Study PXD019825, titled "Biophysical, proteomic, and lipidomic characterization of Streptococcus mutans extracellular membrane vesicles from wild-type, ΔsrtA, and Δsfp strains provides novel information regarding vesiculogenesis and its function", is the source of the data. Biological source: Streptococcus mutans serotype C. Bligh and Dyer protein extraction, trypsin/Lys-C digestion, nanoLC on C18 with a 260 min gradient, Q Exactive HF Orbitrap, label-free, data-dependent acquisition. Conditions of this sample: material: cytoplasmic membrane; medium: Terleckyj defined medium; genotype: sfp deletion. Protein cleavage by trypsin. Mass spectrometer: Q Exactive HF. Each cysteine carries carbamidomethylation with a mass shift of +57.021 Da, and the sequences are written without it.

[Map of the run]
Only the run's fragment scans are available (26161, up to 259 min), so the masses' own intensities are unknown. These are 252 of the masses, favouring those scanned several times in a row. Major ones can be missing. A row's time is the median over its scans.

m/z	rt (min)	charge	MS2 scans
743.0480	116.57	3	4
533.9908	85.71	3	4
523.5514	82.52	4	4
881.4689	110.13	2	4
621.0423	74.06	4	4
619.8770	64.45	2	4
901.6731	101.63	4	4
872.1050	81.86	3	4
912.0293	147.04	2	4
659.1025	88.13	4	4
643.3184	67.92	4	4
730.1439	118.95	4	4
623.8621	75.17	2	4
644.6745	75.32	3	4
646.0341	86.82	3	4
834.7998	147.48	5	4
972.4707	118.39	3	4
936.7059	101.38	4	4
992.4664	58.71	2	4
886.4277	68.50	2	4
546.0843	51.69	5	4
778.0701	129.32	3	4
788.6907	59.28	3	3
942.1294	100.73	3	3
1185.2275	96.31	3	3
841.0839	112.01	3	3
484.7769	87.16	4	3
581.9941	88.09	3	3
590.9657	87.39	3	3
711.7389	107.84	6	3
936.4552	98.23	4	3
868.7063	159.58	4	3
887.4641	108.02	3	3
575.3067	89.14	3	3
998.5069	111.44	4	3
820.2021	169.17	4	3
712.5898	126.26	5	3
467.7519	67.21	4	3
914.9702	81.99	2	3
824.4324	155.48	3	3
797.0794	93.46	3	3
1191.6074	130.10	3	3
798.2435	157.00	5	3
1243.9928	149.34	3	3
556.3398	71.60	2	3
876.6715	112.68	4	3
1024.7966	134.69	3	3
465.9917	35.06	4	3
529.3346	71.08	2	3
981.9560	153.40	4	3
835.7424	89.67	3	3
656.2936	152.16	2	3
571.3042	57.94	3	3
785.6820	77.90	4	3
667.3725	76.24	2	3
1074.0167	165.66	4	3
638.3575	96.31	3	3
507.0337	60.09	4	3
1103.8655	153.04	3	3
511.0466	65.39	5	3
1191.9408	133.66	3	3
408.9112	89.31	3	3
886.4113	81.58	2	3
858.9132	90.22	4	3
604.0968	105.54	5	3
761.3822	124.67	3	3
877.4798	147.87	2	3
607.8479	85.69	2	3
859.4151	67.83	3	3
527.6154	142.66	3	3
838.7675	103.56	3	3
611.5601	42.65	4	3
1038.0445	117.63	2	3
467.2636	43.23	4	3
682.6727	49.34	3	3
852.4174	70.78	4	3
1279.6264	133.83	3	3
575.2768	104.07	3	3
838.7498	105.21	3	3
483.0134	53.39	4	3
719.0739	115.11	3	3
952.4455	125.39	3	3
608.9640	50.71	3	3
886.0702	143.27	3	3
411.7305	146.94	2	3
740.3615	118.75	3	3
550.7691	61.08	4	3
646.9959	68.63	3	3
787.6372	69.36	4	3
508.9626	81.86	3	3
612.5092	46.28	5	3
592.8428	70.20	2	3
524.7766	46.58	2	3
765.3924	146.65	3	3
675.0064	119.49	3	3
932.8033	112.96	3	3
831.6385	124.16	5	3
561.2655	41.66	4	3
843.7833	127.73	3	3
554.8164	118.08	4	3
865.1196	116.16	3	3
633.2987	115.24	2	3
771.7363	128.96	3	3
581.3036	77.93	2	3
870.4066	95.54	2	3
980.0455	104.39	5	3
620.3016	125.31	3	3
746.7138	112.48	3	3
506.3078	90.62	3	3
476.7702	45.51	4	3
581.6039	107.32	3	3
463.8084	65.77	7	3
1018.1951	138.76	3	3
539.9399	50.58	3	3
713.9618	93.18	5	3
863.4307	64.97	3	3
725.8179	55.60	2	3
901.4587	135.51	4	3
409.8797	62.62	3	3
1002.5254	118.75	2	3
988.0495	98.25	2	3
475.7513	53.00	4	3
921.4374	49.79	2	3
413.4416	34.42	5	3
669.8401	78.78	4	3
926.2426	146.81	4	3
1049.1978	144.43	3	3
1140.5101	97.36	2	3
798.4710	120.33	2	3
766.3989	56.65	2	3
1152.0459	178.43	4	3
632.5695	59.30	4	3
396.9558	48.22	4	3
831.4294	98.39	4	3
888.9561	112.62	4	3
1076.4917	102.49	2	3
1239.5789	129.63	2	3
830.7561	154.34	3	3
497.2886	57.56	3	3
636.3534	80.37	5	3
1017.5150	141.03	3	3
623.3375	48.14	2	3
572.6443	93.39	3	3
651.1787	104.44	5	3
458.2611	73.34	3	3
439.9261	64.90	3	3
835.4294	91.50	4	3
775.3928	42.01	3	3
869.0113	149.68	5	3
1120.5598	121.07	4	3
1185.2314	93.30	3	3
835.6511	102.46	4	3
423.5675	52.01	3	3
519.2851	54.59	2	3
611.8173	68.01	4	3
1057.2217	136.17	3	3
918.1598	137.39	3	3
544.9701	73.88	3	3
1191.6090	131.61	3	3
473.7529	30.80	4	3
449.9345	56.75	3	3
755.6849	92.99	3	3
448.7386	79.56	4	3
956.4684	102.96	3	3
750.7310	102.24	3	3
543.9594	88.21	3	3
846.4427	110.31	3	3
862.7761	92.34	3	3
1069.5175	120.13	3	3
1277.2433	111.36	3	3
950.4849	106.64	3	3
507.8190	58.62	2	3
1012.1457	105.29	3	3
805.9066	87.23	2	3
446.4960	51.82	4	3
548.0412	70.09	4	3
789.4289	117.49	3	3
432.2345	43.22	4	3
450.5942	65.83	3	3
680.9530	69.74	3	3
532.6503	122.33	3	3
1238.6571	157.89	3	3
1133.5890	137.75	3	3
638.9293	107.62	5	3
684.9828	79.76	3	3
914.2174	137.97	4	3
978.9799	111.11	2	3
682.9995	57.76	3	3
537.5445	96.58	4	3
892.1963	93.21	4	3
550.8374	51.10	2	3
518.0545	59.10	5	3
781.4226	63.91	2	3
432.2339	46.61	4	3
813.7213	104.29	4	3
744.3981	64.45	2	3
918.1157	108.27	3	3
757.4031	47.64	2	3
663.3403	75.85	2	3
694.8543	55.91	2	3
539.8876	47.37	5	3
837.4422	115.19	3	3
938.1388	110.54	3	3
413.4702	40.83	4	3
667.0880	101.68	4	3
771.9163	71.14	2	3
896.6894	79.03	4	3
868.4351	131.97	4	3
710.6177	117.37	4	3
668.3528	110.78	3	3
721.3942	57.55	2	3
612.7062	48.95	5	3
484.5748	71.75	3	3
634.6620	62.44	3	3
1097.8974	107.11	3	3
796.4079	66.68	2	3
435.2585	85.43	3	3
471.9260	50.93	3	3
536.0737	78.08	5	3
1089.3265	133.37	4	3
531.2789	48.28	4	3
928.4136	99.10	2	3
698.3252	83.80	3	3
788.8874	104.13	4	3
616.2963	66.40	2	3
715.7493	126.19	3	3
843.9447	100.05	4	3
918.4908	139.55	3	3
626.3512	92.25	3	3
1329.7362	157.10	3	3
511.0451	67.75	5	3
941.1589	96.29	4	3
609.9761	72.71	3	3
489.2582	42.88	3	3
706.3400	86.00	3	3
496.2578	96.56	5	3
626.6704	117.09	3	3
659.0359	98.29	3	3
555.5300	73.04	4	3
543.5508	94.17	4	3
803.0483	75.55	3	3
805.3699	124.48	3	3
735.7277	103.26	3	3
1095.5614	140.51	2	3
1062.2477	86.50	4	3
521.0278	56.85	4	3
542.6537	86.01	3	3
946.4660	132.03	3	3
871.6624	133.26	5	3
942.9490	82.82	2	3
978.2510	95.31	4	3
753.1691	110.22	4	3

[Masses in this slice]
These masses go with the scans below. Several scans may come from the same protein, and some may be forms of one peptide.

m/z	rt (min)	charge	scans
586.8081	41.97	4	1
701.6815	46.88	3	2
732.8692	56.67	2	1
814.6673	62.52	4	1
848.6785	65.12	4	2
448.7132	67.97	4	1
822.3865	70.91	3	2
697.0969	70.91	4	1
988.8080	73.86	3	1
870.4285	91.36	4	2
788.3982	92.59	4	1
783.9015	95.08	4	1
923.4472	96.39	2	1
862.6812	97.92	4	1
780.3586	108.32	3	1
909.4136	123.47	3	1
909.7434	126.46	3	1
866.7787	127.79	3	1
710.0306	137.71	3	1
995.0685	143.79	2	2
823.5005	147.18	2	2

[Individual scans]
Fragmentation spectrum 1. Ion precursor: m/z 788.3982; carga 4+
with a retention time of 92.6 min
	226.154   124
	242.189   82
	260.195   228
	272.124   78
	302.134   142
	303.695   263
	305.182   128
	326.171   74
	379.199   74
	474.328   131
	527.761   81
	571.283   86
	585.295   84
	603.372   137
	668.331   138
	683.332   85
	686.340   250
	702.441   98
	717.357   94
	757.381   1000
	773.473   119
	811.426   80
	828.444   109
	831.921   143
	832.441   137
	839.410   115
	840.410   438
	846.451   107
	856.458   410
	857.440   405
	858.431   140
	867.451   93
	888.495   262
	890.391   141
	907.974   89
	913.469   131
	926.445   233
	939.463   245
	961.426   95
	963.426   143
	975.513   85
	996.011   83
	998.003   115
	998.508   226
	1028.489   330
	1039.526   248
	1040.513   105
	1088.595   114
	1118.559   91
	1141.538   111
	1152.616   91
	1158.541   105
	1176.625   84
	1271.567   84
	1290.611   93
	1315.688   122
Sequences that fit:
1. QTLKGDVDVDSISTLNM[Oxidation]YLLDKTNYTGK with an M+2 precursor (confidence 85%)
From: Adhesin (IGS65_004350, A0AAX1K4J4)
Annotation: {"272.124": "int GDV", "302.134": "int VDS", "305.182": "y3", "326.171": "b3-NH3", "527.761": "b10-NH3++", "571.283": "b11-NH3++", "683.332": "y6", "811.426": "y7", "839.410": "b8-H2O", "840.410": "b8-NH3", "857.440": "b8", "926.445": "y8", "939.463": "y16++", "996.011": "y17++", "1039.526": "y9", "1141.538": "b11-NH3", "1152.616": "y10", "1158.541": "b11", "1315.688": "y11"}

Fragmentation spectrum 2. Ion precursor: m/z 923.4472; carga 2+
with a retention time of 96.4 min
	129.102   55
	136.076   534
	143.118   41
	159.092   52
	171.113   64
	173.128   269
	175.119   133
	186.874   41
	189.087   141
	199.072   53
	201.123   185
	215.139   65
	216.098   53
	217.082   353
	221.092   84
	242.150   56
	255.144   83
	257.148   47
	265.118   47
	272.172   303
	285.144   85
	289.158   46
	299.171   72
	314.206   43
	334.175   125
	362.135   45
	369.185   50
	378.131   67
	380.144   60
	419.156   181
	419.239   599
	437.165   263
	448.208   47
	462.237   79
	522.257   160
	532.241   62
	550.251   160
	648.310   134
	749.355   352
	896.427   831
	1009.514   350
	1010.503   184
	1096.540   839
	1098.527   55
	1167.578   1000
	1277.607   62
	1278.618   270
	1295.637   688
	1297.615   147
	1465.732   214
Sequences that fit:
1. SEYGLQASIFTNDFPR with an M+1 precursor (confidence 90%)
From: NADP-dependent glyceraldehyde-3-phosphate dehydrogenase (gapN, Q59931)
Annotation: {"136.076": "immonium Y", "143.118": "int GL-CO", "171.113": "int GL", "173.128": "int SI-CO", "175.119": "y1", "189.087": "a2", "199.072": "b2-H2O", "201.123": "int SI", "216.098": "int TN", "217.082": "b2", "221.092": "int YG", "242.150": "int LQ", "255.144": "y2-NH3", "272.172": "y2", "299.171": "int GLQ", "334.175": "int YGL", "362.135": "b3-H2O", "380.144": "b3", "419.156": "b4-H2O", "419.239": "y3", "437.165": "b4", "462.237": "int YGLQ", "522.257": "a5", "532.241": "b5-H2O", "550.251": "b5", "648.310": "y5", "896.427": "y7", "1009.514": "y8", "1096.540": "b10", "1167.578": "y10", "1278.618": "y11-NH3", "1295.637": "y11", "1465.732": "y13"}

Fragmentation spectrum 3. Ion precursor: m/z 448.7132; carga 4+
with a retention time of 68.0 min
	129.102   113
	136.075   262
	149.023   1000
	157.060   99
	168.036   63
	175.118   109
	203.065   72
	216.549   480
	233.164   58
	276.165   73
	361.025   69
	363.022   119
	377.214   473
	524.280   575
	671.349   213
Sequences that fit:
1. SDDFHDKYLFFTTR (confidence 90%)
From: DNA gyrase subunit A (gyrA, A0A0E4G0D7)
Annotation: {"136.075": "immonium Y", "175.118": "y1", "203.065": "b2", "276.165": "y2", "377.214": "y3", "524.280": "y4", "671.349": "y5"}

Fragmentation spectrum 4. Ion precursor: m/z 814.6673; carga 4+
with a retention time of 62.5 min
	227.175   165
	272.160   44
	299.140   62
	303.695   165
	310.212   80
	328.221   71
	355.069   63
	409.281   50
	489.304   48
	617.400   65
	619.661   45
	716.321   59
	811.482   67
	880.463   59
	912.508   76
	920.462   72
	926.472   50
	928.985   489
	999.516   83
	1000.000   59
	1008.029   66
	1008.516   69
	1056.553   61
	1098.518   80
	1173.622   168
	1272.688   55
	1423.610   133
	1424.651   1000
Sequences that fit:
1. LLTVAGNSANNWGTPGSNGATVNFTGHKQTLK (confidence 90%)
From: Adhesin (IGS65_004350, A0AAX1K4J4)
Annotation: {"227.175": "b2", "272.160": "int TVA", "310.212": "b3-H2O", "328.221": "b3", "409.281": "b4-H2O", "489.304": "y4", "617.400": "y5", "619.661": "y18+++", "811.482": "y7", "880.463": "y17++", "912.508": "y8", "920.462": "y18-NH3++", "928.985": "y18++", "999.516": "y20-NH3++", "1008.029": "y20++", "1173.622": "y10", "1272.688": "y11"}

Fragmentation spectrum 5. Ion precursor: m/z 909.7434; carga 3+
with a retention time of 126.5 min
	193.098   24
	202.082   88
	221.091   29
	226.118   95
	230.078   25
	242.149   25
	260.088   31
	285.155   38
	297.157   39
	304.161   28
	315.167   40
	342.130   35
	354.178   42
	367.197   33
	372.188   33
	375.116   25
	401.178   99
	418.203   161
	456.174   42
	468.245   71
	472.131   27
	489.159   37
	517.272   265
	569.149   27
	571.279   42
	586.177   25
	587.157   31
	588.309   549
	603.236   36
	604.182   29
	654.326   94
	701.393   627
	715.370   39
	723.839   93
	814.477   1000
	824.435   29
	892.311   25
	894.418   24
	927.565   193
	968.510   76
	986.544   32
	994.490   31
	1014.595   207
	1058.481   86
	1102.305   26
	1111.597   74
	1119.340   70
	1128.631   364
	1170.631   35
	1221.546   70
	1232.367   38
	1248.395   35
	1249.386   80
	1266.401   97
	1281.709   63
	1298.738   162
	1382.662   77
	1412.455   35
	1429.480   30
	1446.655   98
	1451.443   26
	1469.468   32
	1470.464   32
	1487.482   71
Sequences that fit:
1. SGDDNN[Deamidated]GDNDNFYGINSILLAVNER (confidence 95%)
From: Adhesin (IGS65_004350, A0AAX1K4J4)
Annotation: {"193.098": "int YG-CO", "202.082": "int NS", "221.091": "int YG", "230.078": "int DN", "260.088": "b3", "285.155": "int GIN", "297.157": "int INS-H2O", "304.161": "y2", "315.167": "int INS", "372.188": "int GINS", "375.116": "b4", "401.178": "y3-NH3", "418.203": "y3", "472.131": "b5-NH3", "489.159": "b5", "517.272": "y4", "571.279": "y5-NH3", "586.177": "b6-H2O", "587.157": "b6-NH3", "588.309": "y5", "604.182": "b6", "701.393": "y6", "814.477": "y7", "927.565": "y8", "1014.595": "y9", "1102.305": "b11-NH3", "1111.597": "y10-NH3", "1119.340": "b11", "1128.631": "y10", "1248.395": "b12-H2O", "1249.386": "b12-NH3", "1266.401": "b12", "1281.709": "y12-NH3", "1298.738": "y12", "1412.455": "b13-NH3", "1429.480": "b13", "1469.468": "b14-NH3", "1470.464": "b14-NH3 iso1"}

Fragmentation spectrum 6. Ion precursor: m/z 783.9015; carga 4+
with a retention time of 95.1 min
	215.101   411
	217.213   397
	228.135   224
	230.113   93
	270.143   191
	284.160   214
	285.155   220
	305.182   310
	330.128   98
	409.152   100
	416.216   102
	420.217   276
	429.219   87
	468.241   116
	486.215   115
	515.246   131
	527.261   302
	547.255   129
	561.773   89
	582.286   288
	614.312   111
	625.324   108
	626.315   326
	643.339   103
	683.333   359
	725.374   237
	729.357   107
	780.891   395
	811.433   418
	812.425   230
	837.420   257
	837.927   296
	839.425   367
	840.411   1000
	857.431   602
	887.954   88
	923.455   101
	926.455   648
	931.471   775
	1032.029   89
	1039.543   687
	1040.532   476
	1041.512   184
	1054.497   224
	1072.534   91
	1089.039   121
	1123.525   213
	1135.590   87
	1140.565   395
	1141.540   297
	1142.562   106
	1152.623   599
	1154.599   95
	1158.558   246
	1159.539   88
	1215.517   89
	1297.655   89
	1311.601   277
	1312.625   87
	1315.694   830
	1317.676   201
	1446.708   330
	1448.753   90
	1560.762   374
Sequences that fit:
1. QTLKGDVDVDSISTLNMYLLDKTNYTGK (confidence 99%)
From: Adhesin (IGS65_004350, A0AAX1K4J4)
Annotation: {"215.101": "int DV", "228.135": "int LN", "230.113": "b2", "305.182": "y3", "330.128": "int DVD", "409.152": "int NMY", "420.217": "b8-H2O++", "429.219": "b8++", "468.241": "y4", "527.261": "b10-H2O++", "582.286": "y5", "625.324": "b6-H2O", "626.315": "b6-NH3", "643.339": "b6", "683.333": "y6", "725.374": "b7-NH3", "780.891": "y13++", "811.433": "y7", "837.420": "y14++", "837.927": "y14++ iso1", "839.425": "b8-H2O", "840.411": "b8-NH3", "857.431": "b8", "887.954": "y15++", "926.455": "y8", "931.471": "y16++", "1039.543": "y9", "1054.497": "b10-NH3", "1089.039": "y19++", "1135.590": "y10-NH3", "1140.565": "b11-H2O", "1141.540": "b11-NH3", "1152.623": "y10", "1158.558": "b11", "1297.655": "y11-H2O", "1315.694": "y11", "1446.708": "y12", "1560.762": "y13"}

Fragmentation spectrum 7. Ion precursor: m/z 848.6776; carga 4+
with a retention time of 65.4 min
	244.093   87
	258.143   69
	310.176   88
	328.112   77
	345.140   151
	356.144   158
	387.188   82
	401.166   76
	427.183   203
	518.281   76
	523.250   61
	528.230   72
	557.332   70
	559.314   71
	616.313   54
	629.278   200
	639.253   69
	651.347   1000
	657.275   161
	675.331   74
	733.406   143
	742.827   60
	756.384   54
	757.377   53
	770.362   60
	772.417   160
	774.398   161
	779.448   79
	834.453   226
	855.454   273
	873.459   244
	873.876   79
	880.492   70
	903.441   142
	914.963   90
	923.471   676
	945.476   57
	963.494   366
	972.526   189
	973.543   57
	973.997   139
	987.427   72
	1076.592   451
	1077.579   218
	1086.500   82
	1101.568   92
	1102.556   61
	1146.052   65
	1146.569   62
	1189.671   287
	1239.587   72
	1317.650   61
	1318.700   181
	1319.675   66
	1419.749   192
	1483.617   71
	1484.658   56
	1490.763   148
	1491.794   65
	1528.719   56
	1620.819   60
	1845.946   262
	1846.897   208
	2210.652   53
Sequences that fit:
1. VVTKESQTVETDQTPEEATEIIETSKIEEK (confidence 99%)
From: Secreted protein (SMU_1787c, Q8DSJ6)
Annotation: {"244.093": "int DQ", "258.143": "y2-H2O", "345.140": "int ESQ", "356.144": "int PEE", "387.188": "y3-H2O", "427.183": "int PEEA", "518.281": "y4", "528.230": "int PEEAT", "557.332": "b5", "651.347": "y11-NH3++", "733.406": "y6", "772.417": "b7", "834.453": "y7", "855.454": "b8-H2O", "873.459": "b8", "914.963": "y16-NH3++", "923.471": "y16++", "945.476": "y8-H2O", "963.494": "y8", "972.526": "b9", "973.997": "y17++", "1076.592": "y9", "1101.568": "b10", "1146.052": "y20++", "1189.671": "y10", "1317.650": "b12", "1318.700": "y11", "1419.749": "y12", "1528.719": "b14-H2O", "1845.946": "y16"}

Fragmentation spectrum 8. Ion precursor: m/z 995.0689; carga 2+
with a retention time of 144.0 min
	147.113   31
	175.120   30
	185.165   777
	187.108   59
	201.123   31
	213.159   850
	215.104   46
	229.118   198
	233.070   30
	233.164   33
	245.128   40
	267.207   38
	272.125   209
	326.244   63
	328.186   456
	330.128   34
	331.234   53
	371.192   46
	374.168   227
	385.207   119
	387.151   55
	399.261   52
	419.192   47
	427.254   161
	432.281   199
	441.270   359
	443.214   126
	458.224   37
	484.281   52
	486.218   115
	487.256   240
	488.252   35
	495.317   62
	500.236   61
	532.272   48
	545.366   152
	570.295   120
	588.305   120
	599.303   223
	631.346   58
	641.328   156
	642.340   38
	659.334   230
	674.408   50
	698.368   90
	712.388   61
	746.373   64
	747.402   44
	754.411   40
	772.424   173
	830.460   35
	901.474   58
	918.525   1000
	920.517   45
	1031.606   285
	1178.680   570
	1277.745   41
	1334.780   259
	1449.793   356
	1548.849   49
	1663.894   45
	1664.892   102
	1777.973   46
Sequences that fit:
1. IVLDVDGVFLPFELTAIK (confidence 99%)
From: Secreted protein (SMU_1787c, Q8DSJ6)
Annotation: {"147.113": "y1", "185.165": "a2", "187.108": "int DV-CO", "201.123": "int LD-CO", "213.159": "b2", "215.104": "int DV", "229.118": "int LD", "245.128": "int PF", "272.125": "int VDG", "326.244": "b3", "328.186": "int VLD", "330.128": "int DVD", "331.234": "y3", "371.192": "int VDGV", "374.168": "int PFE", "387.151": "int DVDG", "399.261": "int LTAI", "419.192": "int DGVF", "427.254": "int VLDV", "432.281": "y4", "441.270": "b4", "443.214": "int LDVD", "487.256": "int LPFE", "545.366": "y5", "588.305": "int PFELT", "659.334": "int PFELTA", "674.408": "y6", "712.388": "b7", "918.525": "y8", "1031.606": "y9", "1178.680": "y10", "1277.745": "y11", "1334.780": "y12", "1449.793": "y13", "1548.849": "y14", "1663.894": "y15"}

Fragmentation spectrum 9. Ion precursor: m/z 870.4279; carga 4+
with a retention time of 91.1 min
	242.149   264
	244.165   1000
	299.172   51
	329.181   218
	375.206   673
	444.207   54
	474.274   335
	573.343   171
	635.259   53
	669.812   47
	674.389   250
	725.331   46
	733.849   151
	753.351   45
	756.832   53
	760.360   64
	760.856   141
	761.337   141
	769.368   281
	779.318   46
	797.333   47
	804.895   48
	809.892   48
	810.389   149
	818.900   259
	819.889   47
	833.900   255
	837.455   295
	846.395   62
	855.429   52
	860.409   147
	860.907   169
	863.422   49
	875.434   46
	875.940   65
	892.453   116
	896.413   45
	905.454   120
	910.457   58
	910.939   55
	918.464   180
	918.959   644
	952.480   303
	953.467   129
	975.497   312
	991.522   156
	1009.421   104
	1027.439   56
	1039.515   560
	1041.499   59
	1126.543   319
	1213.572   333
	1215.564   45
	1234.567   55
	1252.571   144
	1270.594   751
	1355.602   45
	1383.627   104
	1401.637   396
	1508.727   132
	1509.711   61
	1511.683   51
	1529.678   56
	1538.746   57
Sequences that fit: not identified

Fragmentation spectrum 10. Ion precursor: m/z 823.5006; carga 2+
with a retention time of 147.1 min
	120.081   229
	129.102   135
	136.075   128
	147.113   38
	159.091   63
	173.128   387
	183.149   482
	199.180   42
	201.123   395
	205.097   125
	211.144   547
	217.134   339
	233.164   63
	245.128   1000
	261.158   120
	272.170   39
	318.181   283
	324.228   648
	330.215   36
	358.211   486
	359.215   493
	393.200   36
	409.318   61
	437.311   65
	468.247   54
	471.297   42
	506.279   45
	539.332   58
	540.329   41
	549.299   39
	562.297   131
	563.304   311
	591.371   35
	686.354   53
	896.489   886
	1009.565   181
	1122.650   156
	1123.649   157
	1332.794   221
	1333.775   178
Sequences that fit:
1. SIIPILIPLFASSFK (confidence 99%)
From: Energy-coupling factor transporter transmembrane protein EcfT (ecfT, A0AAX1K1B1)
Annotation: {"120.081": "immonium F", "129.102": "y1-H2O", "147.113": "y1", "173.128": "a2", "201.123": "b2", "324.228": "int IIP", "358.211": "int PLF", "437.311": "int IIPI", "468.247": "y4", "471.297": "int IPLF", "686.354": "y6", "896.489": "y8", "1009.565": "y9", "1122.650": "y10", "1123.649": "y10 iso1", "1332.794": "y12"}

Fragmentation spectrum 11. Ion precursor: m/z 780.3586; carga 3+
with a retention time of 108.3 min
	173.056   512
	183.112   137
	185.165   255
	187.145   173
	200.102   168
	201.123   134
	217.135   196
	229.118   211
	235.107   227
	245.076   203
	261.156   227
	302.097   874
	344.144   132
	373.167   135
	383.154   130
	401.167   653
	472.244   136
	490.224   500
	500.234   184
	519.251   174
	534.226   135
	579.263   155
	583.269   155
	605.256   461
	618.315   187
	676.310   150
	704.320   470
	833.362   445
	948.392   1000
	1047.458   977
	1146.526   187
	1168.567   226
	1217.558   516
Sequences that fit:
1. GDEVVTIGGMYAVVDEVDNDNK (confidence 99%)
From: Secreted protein (SMU_1787c, Q8DSJ6)
Annotation: {"173.056": "b2", "183.112": "int VT-H2O", "201.123": "int VT", "229.118": "int EV", "235.107": "int YA", "245.076": "int DE", "261.156": "y2", "302.097": "b3", "344.144": "int DEV", "383.154": "b4-H2O", "401.167": "b4", "490.224": "y4", "500.234": "b5", "583.269": "b6-H2O", "605.256": "y5", "704.320": "y6", "833.362": "y7", "948.392": "y8", "1047.458": "y9", "1146.526": "y10", "1217.558": "y11"}

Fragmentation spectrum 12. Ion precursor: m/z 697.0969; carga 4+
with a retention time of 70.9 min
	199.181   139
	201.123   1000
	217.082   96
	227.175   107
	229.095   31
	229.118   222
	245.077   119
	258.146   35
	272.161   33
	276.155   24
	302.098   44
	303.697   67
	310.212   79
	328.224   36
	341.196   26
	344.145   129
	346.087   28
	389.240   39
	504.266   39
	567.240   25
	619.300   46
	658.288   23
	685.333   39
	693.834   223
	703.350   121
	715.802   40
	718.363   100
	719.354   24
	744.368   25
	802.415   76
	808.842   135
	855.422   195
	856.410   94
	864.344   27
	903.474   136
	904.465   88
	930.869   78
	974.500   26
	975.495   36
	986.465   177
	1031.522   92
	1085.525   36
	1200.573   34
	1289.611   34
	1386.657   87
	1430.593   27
Relative to scan 4, this peptide measures about 470.28 Da lighter. Shared peaks include scan 4's b2 and b3. Moved by the same mass, divided by the ion's charge: that scan's y7 to 341.196 (y3 here), y10 to 703.350 (y6 here), y11 to 802.415 (y7 here), y18++ to 693.834 (y14++ here).
Sequences that fit:
1. LLTVAGNSANNWGTPGSNGATVNFTGHK (confidence 90%)
From: Adhesin (IGS65_004350, A0AAX1K4J4)
Annotation: {"199.181": "a2", "227.175": "b2", "272.161": "int TVA", "310.212": "b3-H2O", "328.224": "b3", "341.196": "y3", "685.333": "y6-H2O", "693.834": "y14++", "703.350": "y6", "744.368": "y15++", "802.415": "y7", "903.474": "y8", "974.500": "y9", "1031.522": "y10", "1289.611": "y13", "1386.657": "y14"}
Further peaks fit a co-eluting peptide: DLDEGEDDDVMHVDDLEK, 3+, precursor 696.96. Ions: b2 229.118, y2 276.155, b3 344.145, y3 389.240, y4 504.266, y6 718.363, y7 855.422, y9 1085.525

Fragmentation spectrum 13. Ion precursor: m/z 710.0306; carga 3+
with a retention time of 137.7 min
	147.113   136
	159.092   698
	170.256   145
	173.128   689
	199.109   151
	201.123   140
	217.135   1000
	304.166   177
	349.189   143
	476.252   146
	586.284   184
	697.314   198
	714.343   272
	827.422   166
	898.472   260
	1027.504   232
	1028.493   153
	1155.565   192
Sequences that fit:
1. ATGFVIPTWQEALQEFYK (confidence 90%)
From: dTDP-4-dehydrorhamnose reductase (rmlD, O33664)
Annotation: {"147.113": "y1", "159.092": "immonium W", "199.109": "int PT", "304.166": "int GFV", "476.252": "b5", "586.284": "y4", "697.314": "y5-NH3", "714.343": "y5", "827.422": "y6", "898.472": "y7", "1027.504": "y8", "1155.565": "y9"}

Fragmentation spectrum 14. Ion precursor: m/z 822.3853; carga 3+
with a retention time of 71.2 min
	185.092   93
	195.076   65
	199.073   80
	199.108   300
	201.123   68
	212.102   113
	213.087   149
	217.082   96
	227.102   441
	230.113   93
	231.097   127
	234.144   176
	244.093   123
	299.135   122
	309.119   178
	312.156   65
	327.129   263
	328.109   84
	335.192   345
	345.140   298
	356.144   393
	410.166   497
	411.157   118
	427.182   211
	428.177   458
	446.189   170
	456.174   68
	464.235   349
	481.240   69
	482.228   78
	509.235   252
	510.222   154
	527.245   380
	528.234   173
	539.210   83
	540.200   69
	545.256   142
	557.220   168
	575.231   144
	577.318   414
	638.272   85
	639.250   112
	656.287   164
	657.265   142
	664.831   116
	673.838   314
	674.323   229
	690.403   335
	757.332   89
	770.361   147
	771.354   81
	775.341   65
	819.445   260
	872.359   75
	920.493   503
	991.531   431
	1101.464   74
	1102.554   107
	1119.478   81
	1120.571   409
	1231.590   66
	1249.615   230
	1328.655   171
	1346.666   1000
Sequences that fit:
1. ESQTVETDQTPEEATEIIETSK (confidence 99%)
From: Secreted protein (SMU_1787c, Q8DSJ6)
Annotation: {"199.073": "b2-H2O", "199.108": "int TP", "201.123": "int TV", "212.102": "int QT-H2O", "213.087": "int ET-H2O", "217.082": "b2", "227.102": "int PE", "230.113": "int QT", "231.097": "int ET", "234.144": "y2", "244.093": "int DQ", "327.129": "b3-H2O", "335.192": "y3", "345.140": "b3", "356.144": "int PEE", "427.182": "int PEEA", "428.177": "b4-H2O", "446.189": "b4", "464.235": "y4", "527.245": "b5-H2O", "528.234": "b5-NH3", "545.256": "b5", "577.318": "y5", "656.287": "b6-H2O", "664.831": "y12-H2O++", "673.838": "y12++", "690.403": "y6", "757.332": "b7-H2O", "775.341": "b7", "819.445": "y7", "872.359": "b8-H2O", "920.493": "y8", "991.531": "y9", "1101.464": "b10-H2O", "1102.554": "y10-H2O", "1119.478": "b10", "1120.571": "y10", "1249.615": "y11", "1328.655": "y12-H2O", "1346.666": "y12"}

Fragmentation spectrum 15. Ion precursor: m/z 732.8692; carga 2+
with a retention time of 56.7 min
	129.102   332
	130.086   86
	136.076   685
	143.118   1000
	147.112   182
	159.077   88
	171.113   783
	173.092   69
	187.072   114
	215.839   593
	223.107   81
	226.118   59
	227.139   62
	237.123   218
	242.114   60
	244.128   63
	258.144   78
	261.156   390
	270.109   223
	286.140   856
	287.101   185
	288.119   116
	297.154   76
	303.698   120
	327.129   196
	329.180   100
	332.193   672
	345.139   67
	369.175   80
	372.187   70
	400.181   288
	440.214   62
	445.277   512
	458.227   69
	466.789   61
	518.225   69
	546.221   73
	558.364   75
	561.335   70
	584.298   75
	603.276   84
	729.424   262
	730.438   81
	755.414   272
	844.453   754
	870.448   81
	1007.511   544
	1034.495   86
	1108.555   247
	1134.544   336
Sequences that fit:
1. GLDATYN[Deamidated]GNIIANK (confidence 99%)
From: Adhesin (IGS65_004350, A0AAX1K4J4)
Annotation: {"129.102": "y1-H2O", "130.086": "y1-NH3", "136.076": "immonium Y", "143.118": "a2", "147.112": "y1", "159.077": "int DA-CO", "171.113": "b2", "173.092": "int AT", "187.072": "int DA", "244.128": "y2-NH3", "258.144": "a3", "261.156": "y2", "270.109": "int DAT-H2O", "286.140": "b3", "287.101": "int N[Deamidated]GN", "288.119": "int DAT", "332.193": "y3", "400.181": "int N[Deamidated]GNI", "440.214": "b5-H2O", "445.277": "y4", "458.227": "b5", "558.364": "y5", "603.276": "b6-H2O", "729.424": "y7", "844.453": "y8", "1007.511": "y9", "1108.555": "y10"}

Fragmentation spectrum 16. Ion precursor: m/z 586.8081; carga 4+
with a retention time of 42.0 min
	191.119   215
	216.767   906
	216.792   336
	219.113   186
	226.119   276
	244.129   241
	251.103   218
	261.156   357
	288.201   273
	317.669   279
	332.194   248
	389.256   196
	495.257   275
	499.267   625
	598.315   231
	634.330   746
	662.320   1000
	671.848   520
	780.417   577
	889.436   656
Sequences that fit:
1. LKASSSGSNGIFATDKATIYANK (confidence 90%)
From: Adhesin (IGS65_004350, A0AAX1K4J4)
Annotation: {"244.129": "y2-NH3", "261.156": "y2", "332.194": "y3", "495.257": "y4", "598.315": "y11++", "671.848": "y12++", "780.417": "y7", "889.436": "b10"}

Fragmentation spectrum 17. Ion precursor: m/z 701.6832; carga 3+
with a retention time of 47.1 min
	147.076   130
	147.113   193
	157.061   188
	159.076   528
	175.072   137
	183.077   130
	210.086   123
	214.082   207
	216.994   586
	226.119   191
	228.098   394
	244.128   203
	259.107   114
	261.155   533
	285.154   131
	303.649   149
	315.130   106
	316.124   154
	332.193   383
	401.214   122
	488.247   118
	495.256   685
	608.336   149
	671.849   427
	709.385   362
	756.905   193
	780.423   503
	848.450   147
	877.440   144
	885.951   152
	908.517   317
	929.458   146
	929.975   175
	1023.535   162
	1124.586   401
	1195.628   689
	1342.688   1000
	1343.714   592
Relative to scan 16, the neutral mass is about 241.18 Da lighter. The peaks in common include scan 16's y2, y3, y4, y7 and y12++.
Sequences that fit:
1. ASSSGSNGIFATDKATIYANK (confidence 99%)
From: Adhesin (IGS65_004350, A0AAX1K4J4)
Annotation: {"147.076": "int SS-CO", "147.113": "y1", "157.061": "int SS-H2O", "159.076": "b2", "175.072": "int SS", "228.098": "b3-H2O", "244.128": "y2-NH3", "261.155": "y2", "285.154": "int NGI", "315.130": "b4-H2O", "316.124": "int GSNG", "332.193": "y3", "495.256": "y4", "608.336": "y5", "671.849": "y12++", "709.385": "y6", "756.905": "y14++", "780.423": "y7", "848.450": "y16-H2O++", "885.951": "y17++", "908.517": "y8", "929.458": "y18++", "1023.535": "y9", "1124.586": "y10", "1195.628": "y11", "1342.688": "y12"}

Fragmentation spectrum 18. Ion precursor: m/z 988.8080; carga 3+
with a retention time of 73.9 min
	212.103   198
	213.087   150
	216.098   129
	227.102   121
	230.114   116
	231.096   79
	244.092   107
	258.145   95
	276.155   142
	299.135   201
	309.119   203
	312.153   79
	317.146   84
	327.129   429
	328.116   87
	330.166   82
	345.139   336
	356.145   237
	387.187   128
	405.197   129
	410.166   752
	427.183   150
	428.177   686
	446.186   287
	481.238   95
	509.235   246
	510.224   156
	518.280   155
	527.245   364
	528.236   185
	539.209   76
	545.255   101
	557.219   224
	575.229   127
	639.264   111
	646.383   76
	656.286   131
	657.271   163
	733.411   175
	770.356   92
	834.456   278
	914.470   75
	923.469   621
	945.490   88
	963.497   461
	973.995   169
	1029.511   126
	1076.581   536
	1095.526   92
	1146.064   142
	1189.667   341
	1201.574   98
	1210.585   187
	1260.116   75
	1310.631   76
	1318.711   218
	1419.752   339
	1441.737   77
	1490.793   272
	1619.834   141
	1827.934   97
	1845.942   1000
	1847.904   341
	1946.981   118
Compared with scan 7, this peptide measures about 427.28 Da lighter. Recurring here: scan 7's y9, y10, y11, y12, y16, y16++, y17++ and y20++. Moved by the same mass: scan 7's b7 to 345.139 (b3 here), b8 to 446.186 (b4 here), b9 to 545.255 (b5 here).
Sequences that fit:
1. ESQTVETDQTPEEATEIIETSKIEEK (confidence 99%)
From: Secreted protein (SMU_1787c, Q8DSJ6)
Annotation: {"212.103": "int QT-H2O", "213.087": "int ET-H2O", "216.098": "int SQ", "227.102": "int PE", "230.114": "int QT", "231.096": "int ET", "244.092": "int DQ", "258.145": "y2-H2O", "276.155": "y2", "312.153": "int TVE-H2O", "317.146": "a3", "327.129": "b3-H2O", "328.116": "b3-NH3", "330.166": "int TVE", "345.139": "b3", "356.145": "int PEE", "387.187": "y3-H2O", "405.197": "y3", "427.183": "int PEEA", "428.177": "b4-H2O", "446.186": "b4", "518.280": "y4", "527.245": "b5-H2O", "528.236": "b5-NH3", "545.255": "b5", "646.383": "y5", "656.286": "b6-H2O", "657.271": "b6-NH3", "733.411": "y6", "834.456": "y7", "914.470": "y16-H2O++", "923.469": "y16++", "945.490": "y8-H2O", "963.497": "y8", "973.995": "y17++", "1029.511": "y18-NH3++", "1076.581": "y9", "1095.526": "y19++", "1146.064": "y20++", "1189.667": "y10", "1201.574": "y21-H2O++", "1210.585": "y21++", "1260.116": "y22++", "1310.631": "y23++", "1318.711": "y11", "1419.752": "y12", "1490.793": "y13", "1619.834": "y14", "1827.934": "y16-H2O", "1845.942": "y16", "1946.981": "y17"}

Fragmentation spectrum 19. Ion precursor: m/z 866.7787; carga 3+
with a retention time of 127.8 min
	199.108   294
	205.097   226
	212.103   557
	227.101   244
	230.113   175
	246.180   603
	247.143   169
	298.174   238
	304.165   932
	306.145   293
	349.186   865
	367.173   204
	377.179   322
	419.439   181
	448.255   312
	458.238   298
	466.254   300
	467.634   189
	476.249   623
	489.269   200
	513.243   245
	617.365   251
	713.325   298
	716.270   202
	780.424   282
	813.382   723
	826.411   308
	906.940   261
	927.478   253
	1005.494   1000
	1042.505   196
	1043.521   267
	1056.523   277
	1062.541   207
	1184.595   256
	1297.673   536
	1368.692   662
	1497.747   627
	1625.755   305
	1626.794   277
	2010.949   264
Compared with scan 13, this peptide measures about 470.24 Da heavier. Recurring here: that scan's b5. Moved by the same mass: scan 13's y1 to 617.365 (y5 here), y4 to 1056.523 (y8 here), y5 to 1184.595 (y9 here), y6 to 1297.673 (y10 here), y7 to 1368.692 (y11 here).
Sequences that fit:
1. ATGFVIPTWQEALQEFYKQDVK (confidence 99%)
From: dTDP-4-dehydrorhamnose reductase (rmlD, O33664)
Annotation: {"199.108": "int PT", "205.097": "int GF", "212.103": "b3-H2O", "230.113": "b3", "246.180": "y2", "247.143": "int FV", "304.165": "int GFV", "306.145": "int TGF", "349.186": "a4", "377.179": "b4", "448.255": "a5", "458.238": "b5-H2O", "476.249": "b5", "489.269": "y4", "513.243": "int PTWQ", "617.365": "y5", "713.325": "int PTWQEA", "780.424": "y6", "927.478": "y7", "1005.494": "y16++", "1056.523": "y8", "1184.595": "y9", "1297.673": "y10", "1368.692": "y11", "1497.747": "y12"}

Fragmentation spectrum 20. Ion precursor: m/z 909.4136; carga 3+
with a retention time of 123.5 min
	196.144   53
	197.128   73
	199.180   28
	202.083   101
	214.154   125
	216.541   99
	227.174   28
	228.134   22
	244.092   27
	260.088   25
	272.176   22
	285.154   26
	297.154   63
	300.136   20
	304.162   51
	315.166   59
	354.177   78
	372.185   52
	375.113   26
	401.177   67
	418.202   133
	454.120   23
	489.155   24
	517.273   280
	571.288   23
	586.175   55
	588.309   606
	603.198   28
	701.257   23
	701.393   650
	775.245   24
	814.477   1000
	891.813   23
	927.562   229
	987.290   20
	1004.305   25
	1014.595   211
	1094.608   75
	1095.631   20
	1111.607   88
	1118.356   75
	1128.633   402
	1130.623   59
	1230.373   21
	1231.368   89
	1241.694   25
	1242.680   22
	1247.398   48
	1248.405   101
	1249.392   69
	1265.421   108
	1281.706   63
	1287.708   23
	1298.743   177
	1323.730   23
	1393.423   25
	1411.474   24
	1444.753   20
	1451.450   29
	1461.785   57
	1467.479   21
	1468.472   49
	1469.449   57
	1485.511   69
Compared with scan 5, the neutral mass is about 0.99 Da lighter. Shared peaks include scan 5's y4, y5, y6, y7, y8, y9, y10 and y12. Moved by the same mass: that scan's b6 to 603.198, b11 to 1118.356, b12 to 1265.421.
Sequences that fit:
1. SGDDNNGDNDNFYGINSILLAVNER (confidence 99%)
From: Adhesin (IGS65_004350, A0AAX1K4J4)
Annotation: {"199.180": "int IL-CO", "202.083": "int NS", "227.174": "int IL", "228.134": "int IN", "244.092": "int NE", "260.088": "b3", "285.154": "int GIN", "297.154": "int INS-H2O", "304.162": "y2", "315.166": "int INS", "372.185": "int GINS", "375.113": "b4", "401.177": "y3-NH3", "418.202": "y3", "489.155": "b5", "517.273": "y4", "571.288": "y5-NH3", "586.175": "b6-NH3", "588.309": "y5", "603.198": "b6", "701.393": "y6", "775.245": "b8", "814.477": "y7", "927.562": "y8", "987.290": "b10-NH3", "1004.305": "b10", "1014.595": "y9", "1111.607": "y10-NH3", "1118.356": "b11", "1128.633": "y10", "1247.398": "b12-H2O", "1248.405": "b12-NH3", "1265.421": "b12", "1281.706": "y12-NH3", "1298.743": "y12", "1411.474": "b13-NH3", "1444.753": "y13-NH3", "1461.785": "y13", "1467.479": "b14-H2O", "1468.472": "b14-NH3", "1485.511": "b14"}

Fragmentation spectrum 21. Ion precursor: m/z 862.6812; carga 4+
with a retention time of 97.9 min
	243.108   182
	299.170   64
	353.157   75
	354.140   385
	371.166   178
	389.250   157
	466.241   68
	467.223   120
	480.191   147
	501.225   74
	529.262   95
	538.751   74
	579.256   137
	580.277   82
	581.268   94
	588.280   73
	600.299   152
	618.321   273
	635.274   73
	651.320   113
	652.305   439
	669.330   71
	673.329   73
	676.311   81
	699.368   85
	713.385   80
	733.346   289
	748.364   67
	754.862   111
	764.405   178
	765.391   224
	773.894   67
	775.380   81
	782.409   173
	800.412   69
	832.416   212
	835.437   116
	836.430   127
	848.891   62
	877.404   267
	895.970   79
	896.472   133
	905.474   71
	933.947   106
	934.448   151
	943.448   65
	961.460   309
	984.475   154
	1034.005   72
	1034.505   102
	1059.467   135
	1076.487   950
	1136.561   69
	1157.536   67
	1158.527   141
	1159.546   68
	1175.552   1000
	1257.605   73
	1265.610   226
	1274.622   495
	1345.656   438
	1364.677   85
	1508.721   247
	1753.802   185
Sequences that fit:
1. QNQLNAIAKGDEVVTIGGMYAVVDEVDNDNKK (confidence 99%)
From: Secreted protein (SMU_1787c, Q8DSJ6)
Annotation: {"243.108": "b2", "299.170": "int LNA", "353.157": "b3-H2O", "354.140": "b3-NH3", "371.166": "b3", "389.250": "y3", "466.241": "b4-H2O", "467.223": "b4-NH3", "538.751": "y9++", "580.277": "b5-H2O", "581.268": "b5-NH3", "588.280": "y10++", "618.321": "y5", "651.320": "b6-H2O", "652.305": "b6-NH3", "669.330": "b6", "673.329": "y12++", "733.346": "y6", "754.862": "y13++", "764.405": "b7-H2O", "765.391": "b7-NH3", "782.409": "b7", "832.416": "y7", "835.437": "b8-H2O", "836.430": "b8-NH3", "848.891": "y15++", "877.404": "y16++", "895.970": "b18-H2O++", "896.472": "b18-NH3++", "933.947": "y17++", "934.448": "y17++ iso1", "943.448": "y8-H2O", "961.460": "y8", "984.475": "y18++", "1034.005": "y19++", "1034.505": "y19++ iso1", "1059.467": "y9-NH3", "1076.487": "y9", "1136.561": "b11-NH3", "1157.536": "y10-H2O", "1158.527": "y10-NH3", "1175.552": "y10", "1257.605": "y11-NH3", "1265.610": "b12-NH3", "1274.622": "y11", "1345.656": "y12", "1364.677": "b13-NH3", "1508.721": "y13", "1753.802": "y16"}

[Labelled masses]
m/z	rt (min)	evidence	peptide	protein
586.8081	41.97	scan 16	LKASSSGSNGIFATDKATIYANK	Adhesin (A0AAX1K4J4)
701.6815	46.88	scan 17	ASSSGSNGIFATDKATIYANK	Adhesin (A0AAX1K4J4)
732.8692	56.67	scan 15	GLDATYN[Deamidated]GNIIANK	Adhesin (A0AAX1K4J4)
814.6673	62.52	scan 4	LLTVAGNSANNWGTPGSNGATVNFTGHKQTLK	Adhesin (A0AAX1K4J4)
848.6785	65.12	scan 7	VVTKESQTVETDQTPEEATEIIETSKIEEK	Secreted protein (Q8DSJ6)
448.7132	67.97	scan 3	SDDFHDKYLFFTTR	gyrA
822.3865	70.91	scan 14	ESQTVETDQTPEEATEIIETSK	Secreted protein (Q8DSJ6)
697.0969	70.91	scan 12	LLTVAGNSANNWGTPGSNGATVNFTGHK	Adhesin (A0AAX1K4J4)
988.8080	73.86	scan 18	ESQTVETDQTPEEATEIIETSKIEEK	Secreted protein (Q8DSJ6)
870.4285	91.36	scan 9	unknown	-
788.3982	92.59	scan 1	QTLKGDVDVDSISTLNM[Oxidation]YLLDKTNYTGK with an M+2 precursor	Adhesin (A0AAX1K4J4)
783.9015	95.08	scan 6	QTLKGDVDVDSISTLNMYLLDKTNYTGK	Adhesin (A0AAX1K4J4)
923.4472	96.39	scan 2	SEYGLQASIFTNDFPR with an M+1 precursor	gapN
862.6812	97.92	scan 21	QNQLNAIAKGDEVVTIGGMYAVVDEVDNDNKK	Secreted protein (Q8DSJ6)
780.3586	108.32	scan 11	GDEVVTIGGMYAVVDEVDNDNK	Secreted protein (Q8DSJ6)
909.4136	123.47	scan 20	SGDDNNGDNDNFYGINSILLAVNER	Adhesin (A0AAX1K4J4)
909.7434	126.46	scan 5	SGDDNN[Deamidated]GDNDNFYGINSILLAVNER	Adhesin (A0AAX1K4J4)
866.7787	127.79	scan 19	ATGFVIPTWQEALQEFYKQDVK	rmlD
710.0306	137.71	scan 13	ATGFVIPTWQEALQEFYK	rmlD
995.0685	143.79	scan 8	IVLDVDGVFLPFELTAIK	Secreted protein (Q8DSJ6)
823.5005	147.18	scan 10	SIIPILIPLFASSFK	ecfT

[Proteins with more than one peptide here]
- Scans 1, 4, 5, 6, 12, 15, 16, 17 and 20: 7 peptides of Adhesin (IGS65_004350, A0AAX1K4J4). These scans cover residues 108-132, 142-164, 176-189 and 343-398 of its 518 residues.
- Scans 7, 8, 11, 14, 18 and 21: 6 peptides of Secreted protein (SMU_1787c, Q8DSJ6). These scans cover residues 31-80 and 82-111 of its 127 residues.
- Scans 13 and 19: 2 peptides of dTDP-4-dehydrorhamnose reductase (rmlD, O33664). These scans cover residues 262-283 of its 284 residues.